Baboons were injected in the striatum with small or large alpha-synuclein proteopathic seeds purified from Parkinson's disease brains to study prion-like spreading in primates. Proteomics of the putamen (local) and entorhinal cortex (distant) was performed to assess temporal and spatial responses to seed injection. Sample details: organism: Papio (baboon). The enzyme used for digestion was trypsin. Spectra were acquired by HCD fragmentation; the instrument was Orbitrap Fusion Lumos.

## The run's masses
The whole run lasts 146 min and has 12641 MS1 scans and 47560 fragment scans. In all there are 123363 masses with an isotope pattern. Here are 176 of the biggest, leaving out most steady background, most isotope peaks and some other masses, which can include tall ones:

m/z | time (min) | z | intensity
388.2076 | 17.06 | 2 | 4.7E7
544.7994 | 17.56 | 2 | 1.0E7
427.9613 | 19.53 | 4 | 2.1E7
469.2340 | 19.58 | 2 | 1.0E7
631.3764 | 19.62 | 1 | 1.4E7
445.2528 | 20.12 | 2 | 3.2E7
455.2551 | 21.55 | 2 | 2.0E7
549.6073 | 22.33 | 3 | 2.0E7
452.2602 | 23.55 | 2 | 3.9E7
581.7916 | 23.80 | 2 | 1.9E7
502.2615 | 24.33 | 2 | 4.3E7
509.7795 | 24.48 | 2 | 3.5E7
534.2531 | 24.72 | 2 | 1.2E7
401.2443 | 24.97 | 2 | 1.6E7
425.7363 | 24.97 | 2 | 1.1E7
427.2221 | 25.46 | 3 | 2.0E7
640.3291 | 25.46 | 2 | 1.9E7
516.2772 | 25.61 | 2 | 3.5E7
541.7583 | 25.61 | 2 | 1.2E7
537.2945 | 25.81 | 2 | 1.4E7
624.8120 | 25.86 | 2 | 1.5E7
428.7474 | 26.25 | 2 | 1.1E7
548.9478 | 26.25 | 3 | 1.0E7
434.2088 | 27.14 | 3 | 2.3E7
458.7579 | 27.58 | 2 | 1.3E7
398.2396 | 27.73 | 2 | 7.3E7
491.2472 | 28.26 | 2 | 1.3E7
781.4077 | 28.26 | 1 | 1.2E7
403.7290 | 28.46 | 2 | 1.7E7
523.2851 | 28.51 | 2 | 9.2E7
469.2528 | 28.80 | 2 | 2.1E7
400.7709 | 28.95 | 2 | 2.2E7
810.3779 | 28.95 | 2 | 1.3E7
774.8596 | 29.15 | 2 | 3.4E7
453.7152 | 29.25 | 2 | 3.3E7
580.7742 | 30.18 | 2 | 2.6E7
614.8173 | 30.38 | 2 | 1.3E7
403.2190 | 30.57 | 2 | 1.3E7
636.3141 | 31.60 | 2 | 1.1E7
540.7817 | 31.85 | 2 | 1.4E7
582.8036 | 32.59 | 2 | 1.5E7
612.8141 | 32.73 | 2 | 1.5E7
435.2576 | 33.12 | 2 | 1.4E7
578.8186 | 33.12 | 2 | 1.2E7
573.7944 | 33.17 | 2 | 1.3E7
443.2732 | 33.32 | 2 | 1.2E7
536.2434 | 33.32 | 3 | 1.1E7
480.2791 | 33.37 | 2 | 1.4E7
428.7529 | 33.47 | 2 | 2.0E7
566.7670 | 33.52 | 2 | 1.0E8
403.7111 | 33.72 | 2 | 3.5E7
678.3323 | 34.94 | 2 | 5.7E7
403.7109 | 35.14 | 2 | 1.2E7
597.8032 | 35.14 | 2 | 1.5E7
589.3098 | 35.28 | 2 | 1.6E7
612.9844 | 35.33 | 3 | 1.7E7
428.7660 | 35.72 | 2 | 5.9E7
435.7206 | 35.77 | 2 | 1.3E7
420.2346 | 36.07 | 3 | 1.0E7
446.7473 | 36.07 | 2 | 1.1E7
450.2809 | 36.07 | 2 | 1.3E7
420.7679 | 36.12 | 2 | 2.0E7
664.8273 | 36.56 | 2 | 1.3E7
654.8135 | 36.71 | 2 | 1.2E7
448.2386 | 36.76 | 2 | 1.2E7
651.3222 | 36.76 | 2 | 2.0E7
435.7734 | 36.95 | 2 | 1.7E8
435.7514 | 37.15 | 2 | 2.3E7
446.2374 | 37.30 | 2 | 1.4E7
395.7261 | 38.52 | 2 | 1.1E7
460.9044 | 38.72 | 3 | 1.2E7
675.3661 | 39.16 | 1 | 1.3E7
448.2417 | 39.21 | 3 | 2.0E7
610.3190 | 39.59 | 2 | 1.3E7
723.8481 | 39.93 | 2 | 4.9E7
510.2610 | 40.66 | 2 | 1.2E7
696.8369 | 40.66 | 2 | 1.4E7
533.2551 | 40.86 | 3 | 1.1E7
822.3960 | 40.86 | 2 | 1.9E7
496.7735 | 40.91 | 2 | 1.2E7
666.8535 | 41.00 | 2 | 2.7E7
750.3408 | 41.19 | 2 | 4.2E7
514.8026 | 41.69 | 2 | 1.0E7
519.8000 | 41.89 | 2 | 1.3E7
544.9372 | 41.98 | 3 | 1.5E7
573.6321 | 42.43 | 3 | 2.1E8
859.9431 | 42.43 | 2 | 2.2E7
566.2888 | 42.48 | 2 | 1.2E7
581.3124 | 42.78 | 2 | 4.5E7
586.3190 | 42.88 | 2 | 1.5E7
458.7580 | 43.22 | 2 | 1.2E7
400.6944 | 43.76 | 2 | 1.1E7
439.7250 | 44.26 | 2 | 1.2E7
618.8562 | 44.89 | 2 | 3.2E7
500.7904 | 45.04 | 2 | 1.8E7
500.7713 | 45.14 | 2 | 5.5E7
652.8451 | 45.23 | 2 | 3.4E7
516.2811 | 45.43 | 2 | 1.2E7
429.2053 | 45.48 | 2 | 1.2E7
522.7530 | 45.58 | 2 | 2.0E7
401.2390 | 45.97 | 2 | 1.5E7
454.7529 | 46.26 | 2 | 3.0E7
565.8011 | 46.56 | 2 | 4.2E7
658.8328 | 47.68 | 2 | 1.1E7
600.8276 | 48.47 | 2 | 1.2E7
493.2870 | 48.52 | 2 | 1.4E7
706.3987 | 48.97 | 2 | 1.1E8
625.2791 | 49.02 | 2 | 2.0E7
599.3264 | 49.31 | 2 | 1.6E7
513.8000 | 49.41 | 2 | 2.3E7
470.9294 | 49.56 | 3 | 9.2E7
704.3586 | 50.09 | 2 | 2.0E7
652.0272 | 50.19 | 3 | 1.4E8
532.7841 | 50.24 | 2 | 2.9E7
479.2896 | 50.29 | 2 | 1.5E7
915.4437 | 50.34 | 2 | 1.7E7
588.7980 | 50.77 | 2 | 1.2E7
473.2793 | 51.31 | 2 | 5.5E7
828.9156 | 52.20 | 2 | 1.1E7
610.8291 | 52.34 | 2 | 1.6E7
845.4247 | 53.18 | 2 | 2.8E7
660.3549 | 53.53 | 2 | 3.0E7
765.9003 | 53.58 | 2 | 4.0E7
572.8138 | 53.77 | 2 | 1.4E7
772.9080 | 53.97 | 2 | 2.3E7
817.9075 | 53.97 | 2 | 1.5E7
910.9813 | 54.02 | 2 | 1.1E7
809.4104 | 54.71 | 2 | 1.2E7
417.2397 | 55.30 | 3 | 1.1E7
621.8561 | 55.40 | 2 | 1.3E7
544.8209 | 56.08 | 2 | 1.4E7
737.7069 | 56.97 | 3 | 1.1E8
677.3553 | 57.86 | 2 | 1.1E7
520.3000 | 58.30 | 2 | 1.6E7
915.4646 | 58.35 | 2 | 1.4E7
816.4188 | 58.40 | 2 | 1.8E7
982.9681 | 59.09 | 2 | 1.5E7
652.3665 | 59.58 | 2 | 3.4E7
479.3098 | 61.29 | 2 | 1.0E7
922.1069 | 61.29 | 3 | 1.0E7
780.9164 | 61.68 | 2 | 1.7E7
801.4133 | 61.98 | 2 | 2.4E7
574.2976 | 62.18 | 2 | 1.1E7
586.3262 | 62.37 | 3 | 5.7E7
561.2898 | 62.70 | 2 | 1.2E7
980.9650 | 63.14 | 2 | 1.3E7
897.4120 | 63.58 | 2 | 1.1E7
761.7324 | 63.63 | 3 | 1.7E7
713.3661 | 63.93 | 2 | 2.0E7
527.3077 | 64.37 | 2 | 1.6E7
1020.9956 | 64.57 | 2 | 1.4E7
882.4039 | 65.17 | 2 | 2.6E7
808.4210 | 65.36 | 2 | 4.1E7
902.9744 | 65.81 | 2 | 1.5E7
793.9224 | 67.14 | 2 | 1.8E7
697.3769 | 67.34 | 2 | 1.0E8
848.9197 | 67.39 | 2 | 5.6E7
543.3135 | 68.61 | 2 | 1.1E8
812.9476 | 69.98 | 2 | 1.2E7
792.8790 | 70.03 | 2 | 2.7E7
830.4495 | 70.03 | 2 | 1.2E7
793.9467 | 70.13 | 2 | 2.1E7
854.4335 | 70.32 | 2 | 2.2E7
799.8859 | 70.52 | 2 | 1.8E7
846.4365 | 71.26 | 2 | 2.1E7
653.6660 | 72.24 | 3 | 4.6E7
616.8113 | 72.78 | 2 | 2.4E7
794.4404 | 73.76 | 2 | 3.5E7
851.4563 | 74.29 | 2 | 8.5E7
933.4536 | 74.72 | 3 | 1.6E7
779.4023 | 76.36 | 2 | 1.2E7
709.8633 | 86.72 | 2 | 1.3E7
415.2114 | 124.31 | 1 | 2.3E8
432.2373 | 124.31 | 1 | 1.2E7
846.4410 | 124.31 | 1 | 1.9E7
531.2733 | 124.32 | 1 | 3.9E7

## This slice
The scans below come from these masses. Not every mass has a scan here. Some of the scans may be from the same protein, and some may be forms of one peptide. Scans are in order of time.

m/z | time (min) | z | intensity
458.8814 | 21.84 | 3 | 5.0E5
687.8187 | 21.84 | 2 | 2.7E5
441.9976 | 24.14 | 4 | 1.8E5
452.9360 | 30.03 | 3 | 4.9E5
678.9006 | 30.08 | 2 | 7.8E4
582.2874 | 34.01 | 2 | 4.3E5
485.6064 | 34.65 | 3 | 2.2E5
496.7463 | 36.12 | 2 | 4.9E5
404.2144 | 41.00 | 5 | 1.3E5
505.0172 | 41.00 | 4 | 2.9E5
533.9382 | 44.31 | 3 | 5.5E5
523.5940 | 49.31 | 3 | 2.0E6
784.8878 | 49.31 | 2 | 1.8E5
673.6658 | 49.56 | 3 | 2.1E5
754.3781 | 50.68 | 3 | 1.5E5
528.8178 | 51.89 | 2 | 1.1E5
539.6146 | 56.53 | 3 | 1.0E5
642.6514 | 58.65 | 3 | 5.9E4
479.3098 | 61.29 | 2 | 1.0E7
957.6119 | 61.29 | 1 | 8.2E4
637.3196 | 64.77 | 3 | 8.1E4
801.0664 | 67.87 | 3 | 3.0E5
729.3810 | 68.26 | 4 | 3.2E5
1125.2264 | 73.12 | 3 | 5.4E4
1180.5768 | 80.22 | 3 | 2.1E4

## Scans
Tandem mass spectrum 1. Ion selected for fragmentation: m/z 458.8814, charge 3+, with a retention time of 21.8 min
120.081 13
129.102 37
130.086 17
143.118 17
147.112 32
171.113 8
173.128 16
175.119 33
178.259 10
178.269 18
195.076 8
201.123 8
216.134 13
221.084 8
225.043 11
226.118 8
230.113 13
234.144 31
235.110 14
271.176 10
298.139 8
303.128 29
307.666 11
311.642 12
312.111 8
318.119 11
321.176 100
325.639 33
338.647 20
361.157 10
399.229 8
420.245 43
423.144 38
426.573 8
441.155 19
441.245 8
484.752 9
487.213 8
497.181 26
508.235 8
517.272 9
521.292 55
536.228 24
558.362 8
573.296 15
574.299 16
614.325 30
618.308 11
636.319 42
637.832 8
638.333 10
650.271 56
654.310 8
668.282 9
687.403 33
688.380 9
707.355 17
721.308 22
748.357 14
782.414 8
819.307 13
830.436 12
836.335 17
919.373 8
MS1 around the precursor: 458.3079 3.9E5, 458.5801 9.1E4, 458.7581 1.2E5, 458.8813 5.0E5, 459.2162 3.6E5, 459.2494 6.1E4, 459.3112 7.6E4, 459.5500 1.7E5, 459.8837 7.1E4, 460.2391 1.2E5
Peptide candidates:
  E[Methyl]C[Carbamidomethyl]HLNADTVSSK (confidence 0.90)
Annotation:
120.081 13 unassigned
129.102 37 y_1-H2O
130.086 17 y_1-NH3
143.118 17 unassigned
147.112 32 y_1
171.113 8 unassigned
173.128 16 int TV-CO
175.119 33 unassigned
178.259 10 unassigned
178.269 18 unassigned
195.076 8 unassigned
201.123 8 int TV
216.134 13 y_2-H2O
221.084 8 b_3 2+
225.043 11 unassigned
226.118 8 unassigned
230.113 13 unassigned
234.144 31 y_2
235.110 14 unassigned
271.176 10 unassigned
298.139 8 unassigned
303.128 29 unassigned
307.666 11 unassigned
311.642 12 unassigned
312.111 8 unassigned
318.119 11 unassigned
321.176 100 y_3
325.639 33 b_5-H2O 2+
338.647 20 unassigned
361.157 10 b_6-H2O 2+
399.229 8 unassigned
420.245 43 y_4
423.144 38 b_3-H2O
426.573 8 unassigned
441.155 19 b_3
441.245 8 unassigned
484.752 9 unassigned
487.213 8 unassigned
497.181 26 unassigned
508.235 8 unassigned
517.272 9 unassigned
521.292 55 y_5
536.228 24 b_4-H2O
558.362 8 unassigned
573.296 15 unassigned
574.299 16 unassigned
614.325 30 unassigned
618.308 11 y_6-H2O
636.319 42 y_6
637.832 8 unassigned
638.333 10 unassigned
650.271 56 b_5-H2O
654.310 8 unassigned
668.282 9 b_5
687.403 33 unassigned
688.380 9 unassigned
707.355 17 y_7
721.308 22 b_6-H2O
748.357 14 unassigned
782.414 8 unassigned
819.307 13 unassigned
830.436 12 unassigned
836.335 17 b_7-H2O
919.373 8 unassigned

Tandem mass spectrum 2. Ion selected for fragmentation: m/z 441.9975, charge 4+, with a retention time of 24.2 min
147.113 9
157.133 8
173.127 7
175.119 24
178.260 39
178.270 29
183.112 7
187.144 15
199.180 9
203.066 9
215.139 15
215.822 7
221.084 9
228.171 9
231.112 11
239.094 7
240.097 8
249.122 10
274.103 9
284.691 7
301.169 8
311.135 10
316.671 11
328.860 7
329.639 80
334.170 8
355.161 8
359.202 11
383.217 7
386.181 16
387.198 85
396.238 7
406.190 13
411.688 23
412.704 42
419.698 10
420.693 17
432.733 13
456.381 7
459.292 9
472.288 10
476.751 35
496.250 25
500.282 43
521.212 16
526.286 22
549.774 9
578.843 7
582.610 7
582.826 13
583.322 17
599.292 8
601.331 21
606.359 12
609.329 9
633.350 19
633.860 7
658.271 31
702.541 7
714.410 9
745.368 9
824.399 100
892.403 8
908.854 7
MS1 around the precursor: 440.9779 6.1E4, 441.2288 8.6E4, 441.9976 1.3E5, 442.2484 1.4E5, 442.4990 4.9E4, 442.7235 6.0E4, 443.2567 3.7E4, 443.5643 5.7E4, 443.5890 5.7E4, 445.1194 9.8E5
Peptide candidates:
  RTEITLVKPQESAHR (confidence 0.99)
Annotation:
147.113 9 unassigned
157.133 8 unassigned
173.127 7 unassigned
175.119 24 y_1
178.260 39 unassigned
178.270 29 unassigned
183.112 7 unassigned
187.144 15 int IT-CO
199.180 9 unassigned
203.066 9 unassigned
215.139 15 int IT
215.822 7 unassigned
221.084 9 unassigned
228.171 9 int VK
231.112 11 unassigned
239.094 7 unassigned
240.097 8 unassigned
249.122 10 unassigned
274.103 9 unassigned
284.691 7 unassigned
301.169 8 b_5 2+
311.135 10 unassigned
316.671 11 unassigned
328.860 7 unassigned
329.639 80 unassigned
334.170 8 unassigned
355.161 8 int PQE
359.202 11 a_3
383.217 7 y_3
386.181 16 unassigned
387.198 85 b_3
396.238 7 unassigned
406.190 13 unassigned
411.688 23 unassigned
412.704 42 y_7 2+
419.698 10 unassigned
420.693 17 unassigned
432.733 13 unassigned
456.381 7 unassigned
459.292 9 unassigned
472.288 10 a_4
476.751 35 y_8 2+
496.250 25 unassigned
500.282 43 b_4
521.212 16 unassigned
526.286 22 y_9 2+
549.774 9 unassigned
578.843 7 unassigned
582.610 7 unassigned
582.826 13 y_10 2+
583.322 17 b_5-H2O
599.292 8 y_5
601.331 21 b_5
606.359 12 unassigned
609.329 9 unassigned
633.350 19 y_11 2+
633.860 7 unassigned
658.271 31 unassigned
702.541 7 unassigned
714.410 9 b_6
745.368 9 unassigned
824.399 100 y_7
892.403 8 unassigned
908.854 7 unassigned

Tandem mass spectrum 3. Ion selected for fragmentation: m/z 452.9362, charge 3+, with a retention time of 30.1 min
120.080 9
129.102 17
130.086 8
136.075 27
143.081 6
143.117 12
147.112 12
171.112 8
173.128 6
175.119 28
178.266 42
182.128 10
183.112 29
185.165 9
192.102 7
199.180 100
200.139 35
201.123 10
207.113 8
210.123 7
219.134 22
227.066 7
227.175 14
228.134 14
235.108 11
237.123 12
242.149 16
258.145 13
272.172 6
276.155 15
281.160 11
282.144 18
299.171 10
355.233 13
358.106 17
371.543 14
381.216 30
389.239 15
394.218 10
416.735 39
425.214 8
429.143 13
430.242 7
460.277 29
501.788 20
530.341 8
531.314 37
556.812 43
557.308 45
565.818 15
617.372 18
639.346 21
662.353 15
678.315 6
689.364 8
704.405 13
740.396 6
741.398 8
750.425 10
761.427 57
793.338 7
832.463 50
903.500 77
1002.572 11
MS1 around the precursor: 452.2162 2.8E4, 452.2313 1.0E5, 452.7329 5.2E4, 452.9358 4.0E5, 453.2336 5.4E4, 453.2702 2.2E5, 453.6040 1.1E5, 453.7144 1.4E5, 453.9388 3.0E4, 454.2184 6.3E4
Peptide candidates:
  LIQVAAGSSNLKR (confidence 0.99)
Annotation:
120.080 9 unassigned
129.102 17 unassigned
130.086 8 unassigned
136.075 27 unassigned
143.081 6 int AA
143.117 12 int VA-CO
147.112 12 unassigned
171.112 8 int VA
173.128 6 unassigned
175.119 28 y_1
178.266 42 unassigned
182.128 10 unassigned
183.112 29 unassigned
185.165 9 unassigned
192.102 7 unassigned
199.180 100 a_2
200.139 35 y_3-NH3 2+
201.123 10 unassigned
207.113 8 unassigned
210.123 7 unassigned
219.134 22 unassigned
227.066 7 unassigned
227.175 14 b_2
228.134 14 int QV
235.108 11 unassigned
237.123 12 unassigned
242.149 16 int IQ
258.145 13 unassigned
272.172 6 unassigned
276.155 15 unassigned
281.160 11 unassigned
282.144 18 unassigned
299.171 10 int QVA
355.233 13 b_3
358.106 17 unassigned
371.543 14 unassigned
381.216 30 y_7 2+
389.239 15 unassigned
394.218 10 unassigned
416.735 39 y_8 2+
425.214 8 unassigned
429.143 13 unassigned
430.242 7 unassigned
460.277 29 unassigned
501.788 20 y_10 2+
530.341 8 y_4
531.314 37 unassigned
556.812 43 y_11-H2O 2+
557.308 45 y_11-NH3 2+
565.818 15 y_11 2+
617.372 18 y_5
639.346 21 unassigned
662.353 15 unassigned
678.315 6 unassigned
689.364 8 unassigned
704.405 13 y_6
740.396 6 unassigned
741.398 8 unassigned
750.425 10 unassigned
761.427 57 y_7
793.338 7 unassigned
832.463 50 y_8
903.500 77 y_9
1002.572 11 y_10
Likely also present: EDMAALEK [z=2] - 147.11 y_1 | 276.16 y_2 | 389.24 y_3 | 460.28 y_4 | 531.31 y_5 | 662.35 y_6

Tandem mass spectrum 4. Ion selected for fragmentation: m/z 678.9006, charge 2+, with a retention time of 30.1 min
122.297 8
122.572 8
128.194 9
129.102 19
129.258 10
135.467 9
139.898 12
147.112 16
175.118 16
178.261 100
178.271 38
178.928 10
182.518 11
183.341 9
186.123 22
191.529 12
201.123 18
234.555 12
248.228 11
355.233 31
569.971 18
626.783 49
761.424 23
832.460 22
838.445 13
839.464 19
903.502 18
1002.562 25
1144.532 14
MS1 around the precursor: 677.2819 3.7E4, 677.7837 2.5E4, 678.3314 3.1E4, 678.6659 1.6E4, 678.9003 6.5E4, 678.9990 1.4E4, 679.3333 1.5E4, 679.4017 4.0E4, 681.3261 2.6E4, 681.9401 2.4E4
The same neutral mass as scan 3, in a different charge state and at about the same time. Recurring here: scan 3's b_3, y_1, y_7, y_8, y_9 and y_10.
Peptide candidates:
  LIQVAAGSSNLKR (confidence 0.90)
Annotation:
122.297 8 unassigned
122.572 8 unassigned
128.194 9 unassigned
129.102 19 unassigned
129.258 10 unassigned
135.467 9 unassigned
139.898 12 unassigned
147.112 16 unassigned
175.118 16 y_1
178.261 100 unassigned
178.271 38 unassigned
178.928 10 unassigned
182.518 11 unassigned
183.341 9 unassigned
186.123 22 unassigned
191.529 12 unassigned
201.123 18 unassigned
234.555 12 unassigned
248.228 11 unassigned
355.233 31 b_3
569.971 18 unassigned
626.783 49 unassigned
761.424 23 y_7
832.460 22 y_8
838.445 13 unassigned
839.464 19 unassigned
903.502 18 y_9
1002.562 25 y_10
1144.532 14 unassigned

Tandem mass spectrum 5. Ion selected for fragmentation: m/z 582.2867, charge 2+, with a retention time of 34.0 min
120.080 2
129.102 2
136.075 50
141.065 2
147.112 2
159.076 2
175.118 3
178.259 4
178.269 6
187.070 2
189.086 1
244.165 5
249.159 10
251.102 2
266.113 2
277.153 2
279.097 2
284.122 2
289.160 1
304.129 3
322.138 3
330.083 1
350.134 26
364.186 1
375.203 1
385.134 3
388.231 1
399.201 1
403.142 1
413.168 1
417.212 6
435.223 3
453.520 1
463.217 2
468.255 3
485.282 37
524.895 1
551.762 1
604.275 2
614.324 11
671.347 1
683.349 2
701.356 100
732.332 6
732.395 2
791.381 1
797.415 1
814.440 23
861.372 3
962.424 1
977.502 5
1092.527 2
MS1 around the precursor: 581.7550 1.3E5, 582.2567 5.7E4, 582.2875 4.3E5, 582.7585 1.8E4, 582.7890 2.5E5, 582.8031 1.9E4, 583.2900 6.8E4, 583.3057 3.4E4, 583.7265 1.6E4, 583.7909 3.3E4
Peptide candidates:
  ADYISEPVNR (confidence 0.99)
Annotation:
120.080 2 unassigned
129.102 2 unassigned
136.075 50 immonium Y
141.065 2 unassigned
147.112 2 unassigned
159.076 2 a_2
175.118 3 y_1
178.259 4 unassigned
178.269 6 unassigned
187.070 2 b_2
189.086 1 unassigned
244.165 5 unassigned
249.159 10 int YI-CO
251.102 2 int DY-CO
266.113 2 unassigned
277.153 2 int YI
279.097 2 int DY
284.122 2 unassigned
289.160 1 y_2
304.129 3 unassigned
322.138 3 a_3
330.083 1 unassigned
350.134 26 b_3
364.186 1 int YIS
375.203 1 unassigned
385.134 3 unassigned
388.231 1 y_3
399.201 1 unassigned
403.142 1 unassigned
413.168 1 unassigned
417.212 6 unassigned
435.223 3 a_4
453.520 1 unassigned
463.217 2 b_4
468.255 3 y_4-NH3
485.282 37 y_4
524.895 1 unassigned
551.762 1 unassigned
604.275 2 unassigned
614.324 11 y_5
671.347 1 unassigned
683.349 2 y_6-H2O
701.356 100 y_6
732.332 6 unassigned
732.395 2 unassigned
791.381 1 unassigned
797.415 1 y_7-NH3
814.440 23 y_7
861.372 3 unassigned
962.424 1 unassigned
977.502 5 y_8
1092.527 2 y_9

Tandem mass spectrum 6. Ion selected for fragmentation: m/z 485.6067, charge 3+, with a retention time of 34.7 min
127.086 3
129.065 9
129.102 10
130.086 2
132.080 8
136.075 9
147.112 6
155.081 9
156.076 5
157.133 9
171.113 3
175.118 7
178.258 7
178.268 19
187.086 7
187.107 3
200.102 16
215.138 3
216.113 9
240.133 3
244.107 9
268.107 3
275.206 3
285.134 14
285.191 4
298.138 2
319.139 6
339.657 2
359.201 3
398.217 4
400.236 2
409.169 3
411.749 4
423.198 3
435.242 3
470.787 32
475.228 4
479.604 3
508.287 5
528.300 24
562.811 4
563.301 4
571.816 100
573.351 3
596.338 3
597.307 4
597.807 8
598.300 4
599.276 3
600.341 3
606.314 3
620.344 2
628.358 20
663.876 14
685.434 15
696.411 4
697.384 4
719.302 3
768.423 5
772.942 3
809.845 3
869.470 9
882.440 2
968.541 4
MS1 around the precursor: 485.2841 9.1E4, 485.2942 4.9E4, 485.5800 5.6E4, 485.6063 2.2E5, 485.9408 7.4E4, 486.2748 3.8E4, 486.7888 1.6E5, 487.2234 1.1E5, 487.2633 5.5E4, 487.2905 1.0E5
Peptide candidates:
  GAAISN[Deamidated]NIVVRPSR (confidence 0.95)
Annotation:
127.086 3 unassigned
129.065 9 b_2
129.102 10 unassigned
130.086 2 unassigned
132.080 8 unassigned
136.075 9 unassigned
147.112 6 unassigned
155.081 9 unassigned
156.076 5 unassigned
157.133 9 unassigned
171.113 3 unassigned
175.118 7 y_1
178.258 7 unassigned
178.268 19 unassigned
187.086 7 unassigned
187.107 3 unassigned
200.102 16 b_3
215.138 3 unassigned
216.113 9 unassigned
240.133 3 unassigned
244.107 9 unassigned
268.107 3 unassigned
275.206 3 unassigned
285.134 14 unassigned
285.191 4 unassigned
298.138 2 unassigned
319.139 6 unassigned
339.657 2 unassigned
359.201 3 y_3
398.217 4 unassigned
400.236 2 unassigned
409.169 3 unassigned
411.749 4 unassigned
423.198 3 unassigned
435.242 3 unassigned
470.787 32 y_8 2+
475.228 4 unassigned
479.604 3 p-H2O 3+
508.287 5 unassigned
528.300 24 y_9 2+
562.811 4 y_10-H2O 2+
563.301 4 y_10-NH3 2+
571.816 100 y_10 2+
573.351 3 unassigned
596.338 3 unassigned
597.307 4 unassigned
597.807 8 unassigned
598.300 4 unassigned
599.276 3 unassigned
600.341 3 unassigned
606.314 3 unassigned
620.344 2 unassigned
628.358 20 y_11 2+
663.876 14 y_12 2+
685.434 15 unassigned
696.411 4 y_6-NH3
697.384 4 unassigned
719.302 3 unassigned
768.423 5 unassigned
772.942 3 unassigned
809.845 3 unassigned
869.470 9 unassigned
882.440 2 unassigned
968.541 4 unassigned

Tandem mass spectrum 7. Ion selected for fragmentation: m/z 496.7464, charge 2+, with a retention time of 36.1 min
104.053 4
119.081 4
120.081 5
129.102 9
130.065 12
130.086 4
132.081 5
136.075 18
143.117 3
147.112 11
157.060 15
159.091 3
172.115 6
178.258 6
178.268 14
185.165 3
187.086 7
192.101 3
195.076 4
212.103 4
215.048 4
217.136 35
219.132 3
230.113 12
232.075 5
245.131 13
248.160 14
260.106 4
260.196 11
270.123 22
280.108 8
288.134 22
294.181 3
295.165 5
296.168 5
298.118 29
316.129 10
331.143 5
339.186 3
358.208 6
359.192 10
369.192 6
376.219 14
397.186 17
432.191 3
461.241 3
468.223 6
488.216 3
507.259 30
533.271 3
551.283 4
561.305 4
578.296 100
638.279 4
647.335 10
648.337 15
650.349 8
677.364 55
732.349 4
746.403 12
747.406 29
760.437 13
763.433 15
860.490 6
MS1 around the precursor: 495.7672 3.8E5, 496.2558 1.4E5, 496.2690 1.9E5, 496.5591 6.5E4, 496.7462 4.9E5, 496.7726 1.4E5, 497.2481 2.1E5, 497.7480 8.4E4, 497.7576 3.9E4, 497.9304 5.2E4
Peptide candidates:
  EWVAMQTK (confidence 0.99)
Annotation:
104.053 4 immonium M
119.081 4 unassigned
120.081 5 unassigned
129.102 9 y_1-H2O
130.065 12 unassigned
130.086 4 y_1-NH3
132.081 5 unassigned
136.075 18 unassigned
143.117 3 unassigned
147.112 11 y_1
157.060 15 unassigned
159.091 3 immonium W
172.115 6 unassigned
178.258 6 unassigned
178.268 14 unassigned
185.165 3 unassigned
187.086 7 unassigned
192.101 3 unassigned
195.076 4 unassigned
212.103 4 int QT-H2O
215.048 4 unassigned
217.136 35 unassigned
219.132 3 unassigned
230.113 12 int QT
232.075 5 unassigned
245.131 13 y_4-H2O 2+
248.160 14 y_2
260.106 4 int MQ
260.196 11 unassigned
270.123 22 unassigned
280.108 8 unassigned
288.134 22 a_2
294.181 3 unassigned
295.165 5 unassigned
296.168 5 unassigned
298.118 29 b_2-H2O
316.129 10 b_2
331.143 5 int AMQ
339.186 3 y_6 2+
358.208 6 y_3-H2O
359.192 10 y_3-NH3
369.192 6 unassigned
376.219 14 y_3
397.186 17 b_3-H2O
432.191 3 int AMQT
461.241 3 unassigned
468.223 6 b_4-H2O
488.216 3 unassigned
507.259 30 y_4
533.271 3 unassigned
551.283 4 unassigned
561.305 4 unassigned
578.296 100 y_5
638.279 4 unassigned
647.335 10 unassigned
648.337 15 unassigned
650.349 8 unassigned
677.364 55 y_6
732.349 4 unassigned
746.403 12 unassigned
747.406 29 unassigned
760.437 13 unassigned
763.433 15 unassigned
860.490 6 unassigned

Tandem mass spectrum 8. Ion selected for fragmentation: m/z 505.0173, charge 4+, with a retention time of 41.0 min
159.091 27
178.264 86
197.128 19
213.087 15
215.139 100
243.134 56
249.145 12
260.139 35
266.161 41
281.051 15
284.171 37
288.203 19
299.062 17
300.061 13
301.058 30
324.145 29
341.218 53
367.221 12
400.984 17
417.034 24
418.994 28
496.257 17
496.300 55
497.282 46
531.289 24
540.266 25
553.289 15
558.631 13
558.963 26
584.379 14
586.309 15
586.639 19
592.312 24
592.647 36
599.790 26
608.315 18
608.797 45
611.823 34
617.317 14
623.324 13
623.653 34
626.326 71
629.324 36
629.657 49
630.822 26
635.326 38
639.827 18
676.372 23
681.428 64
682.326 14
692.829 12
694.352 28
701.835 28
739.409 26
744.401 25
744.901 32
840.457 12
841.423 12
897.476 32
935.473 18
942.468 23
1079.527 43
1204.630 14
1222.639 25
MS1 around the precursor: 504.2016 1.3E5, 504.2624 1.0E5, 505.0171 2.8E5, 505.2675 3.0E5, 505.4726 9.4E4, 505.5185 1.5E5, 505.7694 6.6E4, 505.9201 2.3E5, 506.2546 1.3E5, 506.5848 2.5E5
Peptide candidates:
  IETWHKPDLGTLENVHK (confidence 0.99)
Annotation:
159.091 27 immonium W
178.264 86 unassigned
197.128 19 unassigned
213.087 15 unassigned
215.139 100 a_2
243.134 56 b_2
249.145 12 y_4 2+
260.139 35 unassigned
266.161 41 y_2-H2O
281.051 15 unassigned
284.171 37 y_2
288.203 19 unassigned
299.062 17 unassigned
300.061 13 unassigned
301.058 30 unassigned
324.145 29 unassigned
341.218 53 unassigned
367.221 12 unassigned
400.984 17 unassigned
417.034 24 unassigned
418.994 28 unassigned
496.257 17 unassigned
496.300 55 unassigned
497.282 46 y_4
531.289 24 unassigned
540.266 25 unassigned
553.289 15 int TWHK
558.631 13 y_14 3+
558.963 26 unassigned
584.379 14 unassigned
586.309 15 unassigned
586.639 19 unassigned
592.312 24 y_15 3+
592.647 36 y_15 3+ iso1
599.790 26 unassigned
608.315 18 y_5-H2O
608.797 45 unassigned
611.823 34 y_11 2+
617.317 14 unassigned
623.324 13 unassigned
623.653 34 unassigned
626.326 71 y_5
629.324 36 unassigned
629.657 49 unassigned
630.822 26 b_11-H2O 2+
635.326 38 y_16 3+
639.827 18 b_11 2+
676.372 23 unassigned
681.428 64 unassigned
682.326 14 unassigned
692.829 12 unassigned
694.352 28 unassigned
701.835 28 unassigned
739.409 26 y_6
744.401 25 y_13 2+
744.901 32 y_13 2+ iso1
840.457 12 y_7
841.423 12 unassigned
897.476 32 y_8
935.473 18 unassigned
942.468 23 unassigned
1079.527 43 unassigned
1204.630 14 y_11-H2O
1222.639 25 y_11

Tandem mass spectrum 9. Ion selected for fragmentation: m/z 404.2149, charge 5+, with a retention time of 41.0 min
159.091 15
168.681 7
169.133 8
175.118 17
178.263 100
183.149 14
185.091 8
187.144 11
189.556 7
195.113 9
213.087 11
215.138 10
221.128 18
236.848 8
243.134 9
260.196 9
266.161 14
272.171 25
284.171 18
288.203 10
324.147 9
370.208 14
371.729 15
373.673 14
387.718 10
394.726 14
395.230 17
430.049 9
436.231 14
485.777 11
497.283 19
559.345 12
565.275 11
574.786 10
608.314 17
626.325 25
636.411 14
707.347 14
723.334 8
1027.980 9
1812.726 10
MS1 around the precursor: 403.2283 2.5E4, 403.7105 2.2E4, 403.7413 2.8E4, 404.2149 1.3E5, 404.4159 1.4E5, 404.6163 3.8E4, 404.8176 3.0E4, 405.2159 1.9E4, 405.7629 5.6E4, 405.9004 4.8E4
The same neutral mass as scan 8, in a different charge state and at about the same time. The peaks in common include that scan's b_2, y_2, y_4 and y_5.
Peptide candidates:
  IETWHKPDLGTLENVHK (confidence 0.90)
Annotation:
159.091 15 immonium W
168.681 7 unassigned
169.133 8 unassigned
175.118 17 unassigned
178.263 100 unassigned
183.149 14 unassigned
185.091 8 unassigned
187.144 11 unassigned
189.556 7 unassigned
195.113 9 unassigned
213.087 11 unassigned
215.138 10 a_2
221.128 18 unassigned
236.848 8 unassigned
243.134 9 b_2
260.196 9 unassigned
266.161 14 y_2-H2O
272.171 25 unassigned
284.171 18 y_2
288.203 10 unassigned
324.147 9 unassigned
370.208 14 y_6 2+
371.729 15 unassigned
373.673 14 unassigned
387.718 10 unassigned
394.726 14 unassigned
395.230 17 unassigned
430.049 9 unassigned
436.231 14 unassigned
485.777 11 unassigned
497.283 19 y_4
559.345 12 unassigned
565.275 11 unassigned
574.786 10 unassigned
608.314 17 y_5-H2O
626.325 25 y_5
636.411 14 unassigned
707.347 14 unassigned
723.334 8 unassigned
1027.980 9 unassigned
1812.726 10 unassigned

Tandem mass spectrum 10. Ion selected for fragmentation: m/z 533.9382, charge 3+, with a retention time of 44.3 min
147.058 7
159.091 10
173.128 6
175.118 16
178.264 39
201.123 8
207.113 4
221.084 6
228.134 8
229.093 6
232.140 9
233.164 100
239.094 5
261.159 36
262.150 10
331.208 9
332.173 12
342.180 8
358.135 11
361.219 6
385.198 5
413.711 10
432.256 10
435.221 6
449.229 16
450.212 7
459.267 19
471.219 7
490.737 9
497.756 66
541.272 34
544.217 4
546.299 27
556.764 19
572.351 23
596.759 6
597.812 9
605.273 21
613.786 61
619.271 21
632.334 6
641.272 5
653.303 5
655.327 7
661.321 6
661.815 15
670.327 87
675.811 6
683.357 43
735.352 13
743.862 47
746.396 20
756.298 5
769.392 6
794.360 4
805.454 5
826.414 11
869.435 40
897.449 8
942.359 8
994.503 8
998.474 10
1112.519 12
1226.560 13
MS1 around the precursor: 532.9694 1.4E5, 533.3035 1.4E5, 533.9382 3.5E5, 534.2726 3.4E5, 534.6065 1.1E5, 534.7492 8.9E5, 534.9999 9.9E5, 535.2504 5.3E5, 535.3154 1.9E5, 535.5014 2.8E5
Peptide candidates:
  IFINNEWHNAVSR (confidence 0.99)
Annotation:
147.058 7 unassigned
159.091 10 immonium W
173.128 6 unassigned
175.118 16 y_1
178.264 39 unassigned
201.123 8 unassigned
207.113 4 unassigned
221.084 6 unassigned
228.134 8 int IN
229.093 6 int NN
232.140 9 unassigned
233.164 100 a_2
239.094 5 unassigned
261.159 36 b_2
262.150 10 y_2
331.208 9 unassigned
332.173 12 unassigned
342.180 8 y_6 2+
358.135 11 int NNE
361.219 6 y_3
385.198 5 unassigned
413.711 10 unassigned
432.256 10 y_4
435.221 6 y_7 2+
449.229 16 unassigned
450.212 7 unassigned
459.267 19 unassigned
471.219 7 int INNE
490.737 9 y_8-H2O 2+
497.756 66 unassigned
541.272 34 unassigned
544.217 4 int NNEW
546.299 27 y_5
556.764 19 y_9 2+
572.351 23 unassigned
596.759 6 unassigned
597.812 9 unassigned
605.273 21 y_10-NH3 2+
613.786 61 y_10 2+
619.271 21 unassigned
632.334 6 unassigned
641.272 5 unassigned
653.303 5 unassigned
655.327 7 unassigned
661.321 6 b_11-NH3 2+
661.815 15 y_11-NH3 2+
670.327 87 y_11 2+
675.811 6 unassigned
683.357 43 y_6
735.352 13 y_12-NH3 2+
743.862 47 y_12 2+
746.396 20 unassigned
756.298 5 unassigned
769.392 6 unassigned
794.360 4 unassigned
805.454 5 unassigned
826.414 11 unassigned
869.435 40 y_7
897.449 8 unassigned
942.359 8 unassigned
994.503 8 unassigned
998.474 10 y_8
1112.519 12 y_9
1226.560 13 y_10

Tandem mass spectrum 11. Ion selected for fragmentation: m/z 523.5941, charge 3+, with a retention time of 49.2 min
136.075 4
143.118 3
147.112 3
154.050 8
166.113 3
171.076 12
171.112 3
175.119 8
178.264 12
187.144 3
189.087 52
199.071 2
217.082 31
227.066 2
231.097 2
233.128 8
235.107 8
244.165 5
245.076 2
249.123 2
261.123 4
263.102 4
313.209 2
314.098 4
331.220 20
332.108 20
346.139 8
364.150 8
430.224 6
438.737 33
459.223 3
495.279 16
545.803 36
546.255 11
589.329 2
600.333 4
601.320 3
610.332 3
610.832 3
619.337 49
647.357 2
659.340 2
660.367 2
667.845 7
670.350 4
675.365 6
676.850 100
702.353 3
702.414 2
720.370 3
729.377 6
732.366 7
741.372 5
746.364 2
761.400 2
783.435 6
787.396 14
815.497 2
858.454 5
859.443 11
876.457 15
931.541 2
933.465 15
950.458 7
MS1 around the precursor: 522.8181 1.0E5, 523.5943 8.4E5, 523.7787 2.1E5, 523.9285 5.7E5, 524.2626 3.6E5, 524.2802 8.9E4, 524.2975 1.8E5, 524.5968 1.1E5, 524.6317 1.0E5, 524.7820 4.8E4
Peptide candidates:
  SEDFTLPAYVDRR (confidence 0.99)
Annotation:
136.075 4 immonium Y
143.118 3 unassigned
147.112 3 unassigned
154.050 8 unassigned
166.113 3 y_2 2+
171.076 12 unassigned
171.112 3 unassigned
175.119 8 y_1
178.264 12 unassigned
187.144 3 unassigned
189.087 52 a_2
199.071 2 b_2-H2O
217.082 31 b_2
227.066 2 int ED-H2O
231.097 2 unassigned
233.128 8 unassigned
235.107 8 int AY
244.165 5 unassigned
245.076 2 int ED
249.123 2 int FT
261.123 4 unassigned
263.102 4 int DF
313.209 2 y_2-H2O
314.098 4 b_3-H2O
331.220 20 y_2
332.108 20 b_3
346.139 8 int DFT-H2O
364.150 8 int DFT
430.224 6 y_7-NH3 2+
438.737 33 y_7 2+
459.223 3 unassigned
495.279 16 y_8 2+
545.803 36 y_9 2+
546.255 11 int PAYVD
589.329 2 unassigned
600.333 4 unassigned
601.320 3 unassigned
610.332 3 y_10-H2O 2+
610.832 3 y_10-H2O 2+ iso1
619.337 49 y_10 2+
647.357 2 unassigned
659.340 2 unassigned
660.367 2 unassigned
667.845 7 y_11-H2O 2+
670.350 4 unassigned
675.365 6 unassigned
676.850 100 y_11 2+
702.353 3 int PAYVDR
702.414 2 unassigned
720.370 3 unassigned
729.377 6 unassigned
732.366 7 y_12-H2O 2+
741.372 5 y_12 2+
746.364 2 unassigned
761.400 2 y_6-H2O
783.435 6 unassigned
787.396 14 unassigned
815.497 2 unassigned
858.454 5 y_7-H2O
859.443 11 y_7-NH3
876.457 15 unassigned
931.541 2 unassigned
933.465 15 unassigned
950.458 7 unassigned

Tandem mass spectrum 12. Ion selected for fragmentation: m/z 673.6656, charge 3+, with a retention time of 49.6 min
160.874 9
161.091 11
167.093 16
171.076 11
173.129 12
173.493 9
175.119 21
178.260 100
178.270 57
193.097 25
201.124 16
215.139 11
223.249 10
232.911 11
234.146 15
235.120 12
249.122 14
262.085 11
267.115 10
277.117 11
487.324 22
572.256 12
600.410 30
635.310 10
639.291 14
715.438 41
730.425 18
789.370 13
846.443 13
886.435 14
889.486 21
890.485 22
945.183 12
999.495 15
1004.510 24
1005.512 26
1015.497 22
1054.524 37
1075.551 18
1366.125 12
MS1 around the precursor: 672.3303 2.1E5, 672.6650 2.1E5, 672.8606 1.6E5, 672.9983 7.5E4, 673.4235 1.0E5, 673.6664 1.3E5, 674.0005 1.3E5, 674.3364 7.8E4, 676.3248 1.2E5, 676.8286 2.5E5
Peptide candidates:
  STVPHSYATADC[Propionamide]DLGAVLK (confidence 0.40)
Annotation:
160.874 9 unassigned
161.091 11 a_2
167.093 16 unassigned
171.076 11 b_2-H2O
173.129 12 unassigned
173.493 9 unassigned
175.119 21 unassigned
178.260 100 unassigned
178.270 57 unassigned
193.097 25 unassigned
201.124 16 unassigned
215.139 11 unassigned
223.249 10 unassigned
232.911 11 unassigned
234.146 15 unassigned
235.120 12 unassigned
249.122 14 unassigned
262.085 11 unassigned
267.115 10 unassigned
277.117 11 unassigned
487.324 22 y_5
572.256 12 unassigned
600.410 30 y_6
635.310 10 unassigned
639.291 14 unassigned
715.438 41 y_7
730.425 18 unassigned
789.370 13 unassigned
846.443 13 unassigned
886.435 14 unassigned
889.486 21 y_8
890.485 22 y_8 iso1
945.183 12 unassigned
999.495 15 unassigned
1004.510 24 y_9
1005.512 26 y_9 iso1
1015.497 22 b_10
1054.524 37 unassigned
1075.551 18 y_10
1366.125 12 unassigned

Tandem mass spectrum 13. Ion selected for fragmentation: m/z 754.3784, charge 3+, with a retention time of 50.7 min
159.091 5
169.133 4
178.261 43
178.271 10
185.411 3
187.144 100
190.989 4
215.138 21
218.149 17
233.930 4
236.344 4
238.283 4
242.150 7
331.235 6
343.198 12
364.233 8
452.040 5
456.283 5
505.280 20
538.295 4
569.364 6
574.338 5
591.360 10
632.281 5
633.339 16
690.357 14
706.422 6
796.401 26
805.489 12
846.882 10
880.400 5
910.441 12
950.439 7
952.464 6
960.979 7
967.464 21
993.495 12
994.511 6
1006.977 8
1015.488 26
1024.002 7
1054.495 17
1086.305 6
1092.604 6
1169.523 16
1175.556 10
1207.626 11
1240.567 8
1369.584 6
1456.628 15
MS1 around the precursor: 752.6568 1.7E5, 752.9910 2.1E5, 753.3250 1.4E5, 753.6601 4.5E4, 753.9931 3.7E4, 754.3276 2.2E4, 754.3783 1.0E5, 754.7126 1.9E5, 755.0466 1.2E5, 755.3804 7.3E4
Peptide candidates:
  TLQIIHVSEADSGNYQC[Propionamide]IAK (confidence 0.90)
Annotation:
159.091 5 unassigned
169.133 4 unassigned
178.261 43 unassigned
178.271 10 unassigned
185.411 3 unassigned
187.144 100 a_2
190.989 4 unassigned
215.138 21 b_2
218.149 17 y_2
233.930 4 unassigned
236.344 4 unassigned
238.283 4 unassigned
242.150 7 int LQ
331.235 6 y_3
343.198 12 b_3
364.233 8 int IIH
452.040 5 unassigned
456.283 5 b_4
505.280 20 y_4
538.295 4 b_10-NH3 2+
569.364 6 b_5
574.338 5 unassigned
591.360 10 unassigned
632.281 5 unassigned
633.339 16 y_5
690.357 14 unassigned
706.422 6 b_6
796.401 26 y_6
805.489 12 b_7
846.882 10 y_15 2+
880.400 5 unassigned
910.441 12 y_7
950.439 7 y_8-NH3
952.464 6 unassigned
960.979 7 unassigned
967.464 21 y_8
993.495 12 unassigned
994.511 6 unassigned
1006.977 8 unassigned
1015.488 26 y_18-NH3 2+
1024.002 7 y_18 2+
1054.495 17 y_9
1086.305 6 unassigned
1092.604 6 b_10
1169.523 16 y_10
1175.556 10 unassigned
1207.626 11 b_11
1240.567 8 y_11
1369.584 6 y_12
1456.628 15 y_13

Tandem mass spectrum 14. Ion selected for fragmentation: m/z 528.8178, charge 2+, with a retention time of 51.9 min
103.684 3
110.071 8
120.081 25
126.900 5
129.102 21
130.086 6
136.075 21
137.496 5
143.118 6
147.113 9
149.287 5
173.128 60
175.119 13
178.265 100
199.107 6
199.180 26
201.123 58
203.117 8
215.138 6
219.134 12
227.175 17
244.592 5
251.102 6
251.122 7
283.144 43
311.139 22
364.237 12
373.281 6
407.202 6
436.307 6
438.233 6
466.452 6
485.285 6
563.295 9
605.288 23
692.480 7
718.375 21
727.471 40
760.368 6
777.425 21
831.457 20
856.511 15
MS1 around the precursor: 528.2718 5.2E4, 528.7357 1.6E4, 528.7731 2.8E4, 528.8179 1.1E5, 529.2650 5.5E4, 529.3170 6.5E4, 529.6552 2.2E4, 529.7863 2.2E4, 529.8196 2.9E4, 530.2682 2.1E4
Peptide candidates:
  SLEPSGILLK (confidence 0.90)
Annotation:
103.684 3 unassigned
110.071 8 unassigned
120.081 25 unassigned
126.900 5 unassigned
129.102 21 y_1-H2O
130.086 6 y_1-NH3
136.075 21 unassigned
137.496 5 unassigned
143.118 6 unassigned
147.113 9 y_1
149.287 5 unassigned
173.128 60 a_2
175.119 13 unassigned
178.265 100 unassigned
199.107 6 unassigned
199.180 26 unassigned
201.123 58 b_2
203.117 8 unassigned
215.138 6 unassigned
219.134 12 unassigned
227.175 17 unassigned
244.592 5 unassigned
251.102 6 unassigned
251.122 7 unassigned
283.144 43 unassigned
311.139 22 unassigned
364.237 12 y_7 2+
373.281 6 y_3
407.202 6 unassigned
436.307 6 unassigned
438.233 6 unassigned
466.452 6 unassigned
485.285 6 unassigned
563.295 9 unassigned
605.288 23 unassigned
692.480 7 unassigned
718.375 21 unassigned
727.471 40 y_7
760.368 6 unassigned
777.425 21 unassigned
831.457 20 unassigned
856.511 15 y_8

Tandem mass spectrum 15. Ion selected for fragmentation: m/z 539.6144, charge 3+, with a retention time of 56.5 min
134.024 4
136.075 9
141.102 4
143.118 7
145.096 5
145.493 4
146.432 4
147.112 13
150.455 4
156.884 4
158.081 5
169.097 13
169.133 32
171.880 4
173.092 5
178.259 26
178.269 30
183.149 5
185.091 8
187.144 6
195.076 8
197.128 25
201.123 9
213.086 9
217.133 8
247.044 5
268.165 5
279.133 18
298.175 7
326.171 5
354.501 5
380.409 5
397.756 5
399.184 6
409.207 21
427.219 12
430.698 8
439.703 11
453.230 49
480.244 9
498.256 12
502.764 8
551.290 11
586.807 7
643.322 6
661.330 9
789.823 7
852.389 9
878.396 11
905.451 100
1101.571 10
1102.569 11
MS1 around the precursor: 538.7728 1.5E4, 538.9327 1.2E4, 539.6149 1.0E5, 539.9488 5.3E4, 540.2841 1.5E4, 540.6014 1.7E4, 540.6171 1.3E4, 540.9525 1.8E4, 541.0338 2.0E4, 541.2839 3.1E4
Peptide candidates:
  ETITAPVPFEFTHK (confidence 0.90)
Annotation:
134.024 4 unassigned
136.075 9 unassigned
141.102 4 int AP-CO
143.118 7 unassigned
145.096 5 int TA-CO
145.493 4 unassigned
146.432 4 unassigned
147.112 13 y_1
150.455 4 unassigned
156.884 4 unassigned
158.081 5 unassigned
169.097 13 int AP
169.133 32 int PV-CO
171.880 4 unassigned
173.092 5 int TA
178.259 26 unassigned
178.269 30 unassigned
183.149 5 unassigned
185.091 8 unassigned
187.144 6 unassigned
195.076 8 unassigned
197.128 25 int PV
201.123 9 unassigned
213.086 9 b_2-H2O
217.133 8 unassigned
247.044 5 unassigned
268.165 5 int APV
279.133 18 unassigned
298.175 7 unassigned
326.171 5 b_3-H2O
354.501 5 unassigned
380.409 5 unassigned
397.756 5 unassigned
399.184 6 unassigned
409.207 21 unassigned
427.219 12 b_4-H2O
430.698 8 unassigned
439.703 11 unassigned
453.230 49 y_7 2+
480.244 9 unassigned
498.256 12 b_5-H2O
502.764 8 y_8 2+
551.290 11 y_9 2+
586.807 7 y_10 2+
643.322 6 y_5-H2O
661.330 9 y_5
789.823 7 unassigned
852.389 9 unassigned
878.396 11 unassigned
905.451 100 y_7
1101.571 10 y_9
1102.569 11 y_9 iso1

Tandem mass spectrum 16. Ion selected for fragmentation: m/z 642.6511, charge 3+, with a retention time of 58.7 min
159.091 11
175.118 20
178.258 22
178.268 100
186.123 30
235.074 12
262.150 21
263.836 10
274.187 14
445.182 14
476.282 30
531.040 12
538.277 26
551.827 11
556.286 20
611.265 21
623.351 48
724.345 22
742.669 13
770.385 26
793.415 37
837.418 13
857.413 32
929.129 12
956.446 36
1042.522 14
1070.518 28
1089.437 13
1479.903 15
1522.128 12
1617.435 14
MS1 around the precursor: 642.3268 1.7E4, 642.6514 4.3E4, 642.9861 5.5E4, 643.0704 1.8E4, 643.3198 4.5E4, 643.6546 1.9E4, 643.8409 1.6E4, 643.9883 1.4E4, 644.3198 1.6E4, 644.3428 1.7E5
Peptide candidates:
  GFHTIPSTDISM[Oxidation]FTLSR (confidence 0.99)
Annotation:
159.091 11 unassigned
175.118 20 y_1
178.258 22 unassigned
178.268 100 unassigned
186.123 30 unassigned
235.074 12 unassigned
262.150 21 y_2
263.836 10 unassigned
274.187 14 unassigned
445.182 14 unassigned
476.282 30 y_4
531.040 12 unassigned
538.277 26 b_5-H2O
551.827 11 unassigned
556.286 20 b_5
611.265 21 unassigned
623.351 48 y_5
724.345 22 unassigned
742.669 13 unassigned
770.385 26 y_6
793.415 37 y_7-CH4SO
837.418 13 unassigned
857.413 32 y_7
929.129 12 unassigned
956.446 36 b_9
1042.522 14 unassigned
1070.518 28 unassigned
1089.437 13 unassigned
1479.903 15 unassigned
1522.128 12 unassigned
1617.435 14 unassigned

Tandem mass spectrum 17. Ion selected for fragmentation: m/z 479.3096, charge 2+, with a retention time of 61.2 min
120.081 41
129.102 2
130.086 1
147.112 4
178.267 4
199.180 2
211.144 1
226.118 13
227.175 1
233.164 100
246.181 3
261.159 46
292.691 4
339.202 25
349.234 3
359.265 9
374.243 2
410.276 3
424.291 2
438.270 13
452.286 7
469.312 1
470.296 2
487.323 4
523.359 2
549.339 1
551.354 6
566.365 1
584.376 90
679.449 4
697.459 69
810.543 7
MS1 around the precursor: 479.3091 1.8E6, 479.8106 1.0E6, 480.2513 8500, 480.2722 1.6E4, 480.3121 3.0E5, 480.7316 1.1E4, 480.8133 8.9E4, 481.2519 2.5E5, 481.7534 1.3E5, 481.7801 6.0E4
Peptide candidates:
  FIIPQIVK (confidence 0.99)
Annotation:
120.081 41 immonium F
129.102 2 y_1-H2O
130.086 1 y_1-NH3
147.112 4 y_1
178.267 4 unassigned
199.180 2 int II-CO
211.144 1 int IP
226.118 13 int PQ
227.175 1 int II
233.164 100 a_2
246.181 3 y_2
261.159 46 b_2
292.691 4 y_5 2+
339.202 25 int IPQ
349.234 3 y_6 2+
359.265 9 y_3
374.243 2 b_3
410.276 3 unassigned
424.291 2 unassigned
438.270 13 int PQIV
452.286 7 int IIPQ
469.312 1 y_4-H2O
470.296 2 unassigned
487.323 4 y_4
523.359 2 unassigned
549.339 1 unassigned
551.354 6 unassigned
566.365 1 unassigned
584.376 90 y_5
679.449 4 unassigned
697.459 69 y_6
810.543 7 y_7

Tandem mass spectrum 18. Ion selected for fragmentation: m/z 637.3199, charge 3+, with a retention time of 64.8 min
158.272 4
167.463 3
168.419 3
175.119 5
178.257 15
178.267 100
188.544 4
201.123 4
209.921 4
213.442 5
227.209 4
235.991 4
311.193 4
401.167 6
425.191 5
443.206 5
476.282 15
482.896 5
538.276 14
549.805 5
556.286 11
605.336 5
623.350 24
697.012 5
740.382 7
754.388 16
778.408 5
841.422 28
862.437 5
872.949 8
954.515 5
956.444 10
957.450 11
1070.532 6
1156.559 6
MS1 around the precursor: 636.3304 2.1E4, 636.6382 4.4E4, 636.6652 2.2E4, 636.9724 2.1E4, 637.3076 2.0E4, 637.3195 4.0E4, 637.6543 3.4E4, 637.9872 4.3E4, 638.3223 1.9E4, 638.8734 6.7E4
Against scan 16, the neutral mass is about 15.99 Da lighter. Shared peaks include that scan's b_5, b_9, y_1, y_4 and y_5. Moved by the same mass: scan 16's y_6 to 754.39.
Peptide candidates:
  GFHTIPSTDISMFTLSR (confidence 0.99)
Annotation:
158.272 4 unassigned
167.463 3 unassigned
168.419 3 unassigned
175.119 5 y_1
178.257 15 unassigned
178.267 100 unassigned
188.544 4 unassigned
201.123 4 int IS
209.921 4 unassigned
213.442 5 unassigned
227.209 4 unassigned
235.991 4 unassigned
311.193 4 unassigned
401.167 6 int PSTD
425.191 5 b_4-H2O
443.206 5 b_4
476.282 15 y_4
482.896 5 unassigned
538.276 14 b_5-H2O
549.805 5 unassigned
556.286 11 b_5
605.336 5 y_5-H2O
623.350 24 y_5
697.012 5 unassigned
740.382 7 b_7
754.388 16 y_6
778.408 5 unassigned
841.422 28 b_8
862.437 5 unassigned
872.949 8 unassigned
954.515 5 y_8
956.444 10 b_9
957.450 11 b_9 iso1
1070.532 6 unassigned
1156.559 6 b_11

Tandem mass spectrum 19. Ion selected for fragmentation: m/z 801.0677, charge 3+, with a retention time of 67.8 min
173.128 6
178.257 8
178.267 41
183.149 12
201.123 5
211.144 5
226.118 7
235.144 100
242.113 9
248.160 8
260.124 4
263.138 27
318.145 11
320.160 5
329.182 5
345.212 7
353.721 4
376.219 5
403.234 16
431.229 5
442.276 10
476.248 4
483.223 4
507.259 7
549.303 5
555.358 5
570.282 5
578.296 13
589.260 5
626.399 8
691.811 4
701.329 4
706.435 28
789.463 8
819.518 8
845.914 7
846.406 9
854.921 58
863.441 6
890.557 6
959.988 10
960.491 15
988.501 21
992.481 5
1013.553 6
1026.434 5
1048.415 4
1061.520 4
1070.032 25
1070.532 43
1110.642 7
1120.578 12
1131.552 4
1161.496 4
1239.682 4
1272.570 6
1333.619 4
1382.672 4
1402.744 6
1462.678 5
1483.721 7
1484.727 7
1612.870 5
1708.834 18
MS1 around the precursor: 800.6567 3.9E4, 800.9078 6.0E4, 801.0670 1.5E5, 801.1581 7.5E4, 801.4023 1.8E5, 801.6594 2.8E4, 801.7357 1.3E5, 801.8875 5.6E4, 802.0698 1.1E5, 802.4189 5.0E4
Relative to scan 7, the neutral mass is about 1408.70 Da heavier. The peaks in common include that scan's y_2, y_3, y_4 and y_5.
Peptide candidates:
  YVYGPLPQTFDKEWVAMQTK (confidence 0.99)
Annotation:
173.128 6 unassigned
178.257 8 unassigned
178.267 41 unassigned
183.149 12 int PL-CO
201.123 5 unassigned
211.144 5 int PL
226.118 7 int PQ
235.144 100 a_2
242.113 9 unassigned
248.160 8 y_2
260.124 4 unassigned
263.138 27 b_2
318.145 11 int YGP
320.160 5 int VYG
329.182 5 unassigned
345.212 7 unassigned
353.721 4 unassigned
376.219 5 y_3
403.234 16 unassigned
431.229 5 int YGPL
442.276 10 unassigned
476.248 4 unassigned
483.223 4 b_4
507.259 7 y_4
549.303 5 unassigned
555.358 5 unassigned
570.282 5 unassigned
578.296 13 y_5
589.260 5 int PQTFD
626.399 8 unassigned
691.811 4 unassigned
701.329 4 unassigned
706.435 28 unassigned
789.463 8 unassigned
819.518 8 unassigned
845.914 7 y_14-H2O 2+
846.406 9 unassigned
854.921 58 y_14 2+
863.441 6 y_7
890.557 6 unassigned
959.988 10 y_16 2+
960.491 15 y_16 2+ iso1
988.501 21 y_17 2+
992.481 5 y_8
1013.553 6 unassigned
1026.434 5 unassigned
1048.415 4 unassigned
1061.520 4 y_18-NH3 2+
1070.032 25 y_18 2+
1070.532 43 y_18 2+ iso1
1110.642 7 unassigned
1120.578 12 y_9
1131.552 4 unassigned
1161.496 4 unassigned
1239.682 4 unassigned
1272.570 6 unassigned
1333.619 4 unassigned
1382.672 4 y_11
1402.744 6 unassigned
1462.678 5 unassigned
1483.721 7 y_12
1484.727 7 y_12 iso1
1612.870 5 unassigned
1708.834 18 y_14
Likely also present: TTGIVM[Oxidation]DSGDGVTHTVPIYEGYALPHAILR [z=4] - 260.12 b_3 | 706.44 y_6 | 819.52 y_7 | 890.56 y_8 | 1110.64 y_10 | 1239.68 y_11 | 1402.74 y_12

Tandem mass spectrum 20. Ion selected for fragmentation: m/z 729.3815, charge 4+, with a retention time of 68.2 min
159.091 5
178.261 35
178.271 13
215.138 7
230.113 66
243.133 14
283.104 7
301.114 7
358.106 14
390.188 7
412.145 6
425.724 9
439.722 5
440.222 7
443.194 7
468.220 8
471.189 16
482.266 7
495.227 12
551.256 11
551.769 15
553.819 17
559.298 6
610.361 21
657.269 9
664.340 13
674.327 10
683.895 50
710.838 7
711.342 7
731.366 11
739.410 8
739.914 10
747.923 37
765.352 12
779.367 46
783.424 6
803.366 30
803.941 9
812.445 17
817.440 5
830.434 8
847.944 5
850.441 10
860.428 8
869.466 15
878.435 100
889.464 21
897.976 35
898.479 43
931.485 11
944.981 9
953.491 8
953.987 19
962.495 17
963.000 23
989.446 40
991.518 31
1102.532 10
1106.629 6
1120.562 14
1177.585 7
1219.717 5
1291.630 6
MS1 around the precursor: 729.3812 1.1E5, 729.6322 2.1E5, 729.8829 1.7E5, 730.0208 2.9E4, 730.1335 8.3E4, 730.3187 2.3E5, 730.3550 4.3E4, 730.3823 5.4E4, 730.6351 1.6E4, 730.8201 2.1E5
Peptide candidates: unassigned

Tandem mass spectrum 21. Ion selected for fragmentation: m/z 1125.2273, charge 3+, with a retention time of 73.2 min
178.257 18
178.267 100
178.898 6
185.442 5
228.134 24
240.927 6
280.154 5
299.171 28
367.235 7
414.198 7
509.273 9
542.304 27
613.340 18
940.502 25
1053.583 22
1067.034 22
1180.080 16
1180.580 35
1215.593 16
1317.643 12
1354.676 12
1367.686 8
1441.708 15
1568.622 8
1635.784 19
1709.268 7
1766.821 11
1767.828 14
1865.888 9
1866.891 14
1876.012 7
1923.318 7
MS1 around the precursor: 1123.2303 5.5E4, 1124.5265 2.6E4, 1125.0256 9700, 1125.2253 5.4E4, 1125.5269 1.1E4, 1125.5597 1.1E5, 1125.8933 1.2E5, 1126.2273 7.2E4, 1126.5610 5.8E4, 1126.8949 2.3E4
Peptide candidates:
  VQALNDVGFAPEPAVVMGHSGEDLPMVAPGNVR (confidence 0.90)
Annotation:
178.257 18 unassigned
178.267 100 unassigned
178.898 6 unassigned
185.442 5 unassigned
228.134 24 b_2
240.927 6 unassigned
280.154 5 unassigned
299.171 28 b_3
367.235 7 int PAVV
414.198 7 int ALND
509.273 9 b_5-NH3
542.304 27 y_5
613.340 18 y_6
940.502 25 y_9
1053.583 22 y_10
1067.034 22 y_21 2+
1180.080 16 y_23 2+
1180.580 35 y_23 2+ iso1
1215.593 16 y_24 2+
1317.643 12 y_26 2+
1354.676 12 y_13
1367.686 8 unassigned
1441.708 15 y_14
1568.622 8 unassigned
1635.784 19 y_16
1709.268 7 unassigned
1766.821 11 y_17
1767.828 14 y_17 iso1
1865.888 9 y_18
1866.891 14 y_18 iso1
1876.012 7 unassigned
1923.318 7 unassigned

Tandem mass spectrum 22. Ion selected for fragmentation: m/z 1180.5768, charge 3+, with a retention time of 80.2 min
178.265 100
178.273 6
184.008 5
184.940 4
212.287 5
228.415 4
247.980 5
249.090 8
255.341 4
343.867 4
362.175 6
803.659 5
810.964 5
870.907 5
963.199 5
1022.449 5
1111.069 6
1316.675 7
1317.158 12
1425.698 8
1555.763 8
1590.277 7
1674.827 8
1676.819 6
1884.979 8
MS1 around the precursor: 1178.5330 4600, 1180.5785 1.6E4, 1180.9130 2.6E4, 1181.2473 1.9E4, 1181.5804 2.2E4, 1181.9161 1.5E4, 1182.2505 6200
Peptide candidates:
  M[Oxidation]TIAGTTDTPTDVTPHPIPSEEDINFILNEVR (confidence 0.60)
Annotation:
178.265 100 unassigned
178.273 6 unassigned
184.008 5 unassigned
184.940 4 unassigned
212.287 5 unassigned
228.415 4 unassigned
247.980 5 unassigned
249.090 8 b_2
255.341 4 unassigned
343.867 4 unassigned
362.175 6 b_3
803.659 5 unassigned
810.964 5 unassigned
870.907 5 unassigned
963.199 5 unassigned
1022.449 5 unassigned
1111.069 6 unassigned
1316.675 7 y_23 2+
1317.158 12 unassigned
1425.698 8 unassigned
1555.763 8 unassigned
1590.277 7 unassigned
1674.827 8 y_14
1676.819 6 unassigned
1884.979 8 y_16

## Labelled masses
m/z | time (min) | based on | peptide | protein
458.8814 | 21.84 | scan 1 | E[Methyl]C[Carbamidomethyl]HLNADTVSSK | AP2B1
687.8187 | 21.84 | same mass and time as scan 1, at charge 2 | E[Methyl]C[Carbamidomethyl]HLNADTVSSK | AP2B1
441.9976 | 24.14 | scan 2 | RTEITLVKPQESAHR | SEPTIN9
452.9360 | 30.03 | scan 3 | LIQVAAGSSNLKR | ALDH2
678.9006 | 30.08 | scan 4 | LIQVAAGSSNLKR | ALDH2
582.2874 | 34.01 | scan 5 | ADYISEPVNR | GPD2
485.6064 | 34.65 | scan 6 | GAAISN[Deamidated]NIVVRPSR | NRCAM
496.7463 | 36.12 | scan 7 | EWVAMQTK | Cytochrome c oxidase subunit 4 isoform 1, mitochondrial (A0A8I5NLI3)
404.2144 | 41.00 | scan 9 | IETWHKPDLGTLENVHK | PITPNA
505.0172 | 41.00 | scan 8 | IETWHKPDLGTLENVHK | PITPNA
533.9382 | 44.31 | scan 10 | IFINNEWHNAVSR | ALDH2
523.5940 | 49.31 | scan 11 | SEDFTLPAYVDRR | Cytochrome c oxidase subunit 4 isoform 1, mitochondrial (A0A8I5NLI3)
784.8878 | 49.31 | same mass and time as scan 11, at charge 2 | SEDFTLPAYVDRR | Cytochrome c oxidase subunit 4 isoform 1, mitochondrial (A0A8I5NLI3)
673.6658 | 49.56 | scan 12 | STVPHSYATADC[Propionamide]DLGAVLK (only a guess) | PDHX, if the peptide is right
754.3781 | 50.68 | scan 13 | TLQIIHVSEADSGNYQC[Propionamide]IAK | NRCAM
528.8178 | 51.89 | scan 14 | SLEPSGILLK | ARHGAP21
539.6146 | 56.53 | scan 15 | ETITAPVPFEFTHK | GFM1
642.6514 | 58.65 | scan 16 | GFHTIPSTDISM[Oxidation]FTLSR | CACNG3
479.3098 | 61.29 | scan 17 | FIIPQIVK | LDHB
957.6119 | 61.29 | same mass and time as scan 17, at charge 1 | FIIPQIVK | LDHB
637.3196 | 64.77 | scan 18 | GFHTIPSTDISMFTLSR | CACNG3
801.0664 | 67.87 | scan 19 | YVYGPLPQTFDKEWVAMQTK | Cytochrome c oxidase subunit 4 isoform 1, mitochondrial (A0A8I5NLI3)
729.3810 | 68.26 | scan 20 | unassigned | -
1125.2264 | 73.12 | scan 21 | VQALNDVGFAPEPAVVMGHSGEDLPMVAPGNVR | NRCAM
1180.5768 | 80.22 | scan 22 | M[Oxidation]TIAGTTDTPTDVTPHPIPSEEDINFILNEVR (uncertain) | GPD2, if the peptide is right

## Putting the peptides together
- Scans 3, 4 and 10: 2 peptides of aldehyde dehydrogenase (NAD(+)) (ALDH2, A0A096N8X2, Papio anubis). These scans cover residues 39-51 and 269-281 of its 517 residues.
- Scans 6, 13 and 21: 3 peptides of Neuronal cell adhesion molecule (NRCAM, A0A2I3LP58, Papio anubis). These scans cover residues 130-143, 324-343 and 821-853 of its 1304 residues.
- Scans 7, 11 and 19: 3 peptides of Cytochrome c oxidase subunit 4 isoform 1, mitochondrial (A0A8I5NLI3, Papio anubis). These scans cover residues 156-168 and 250-269 of its 341 residues.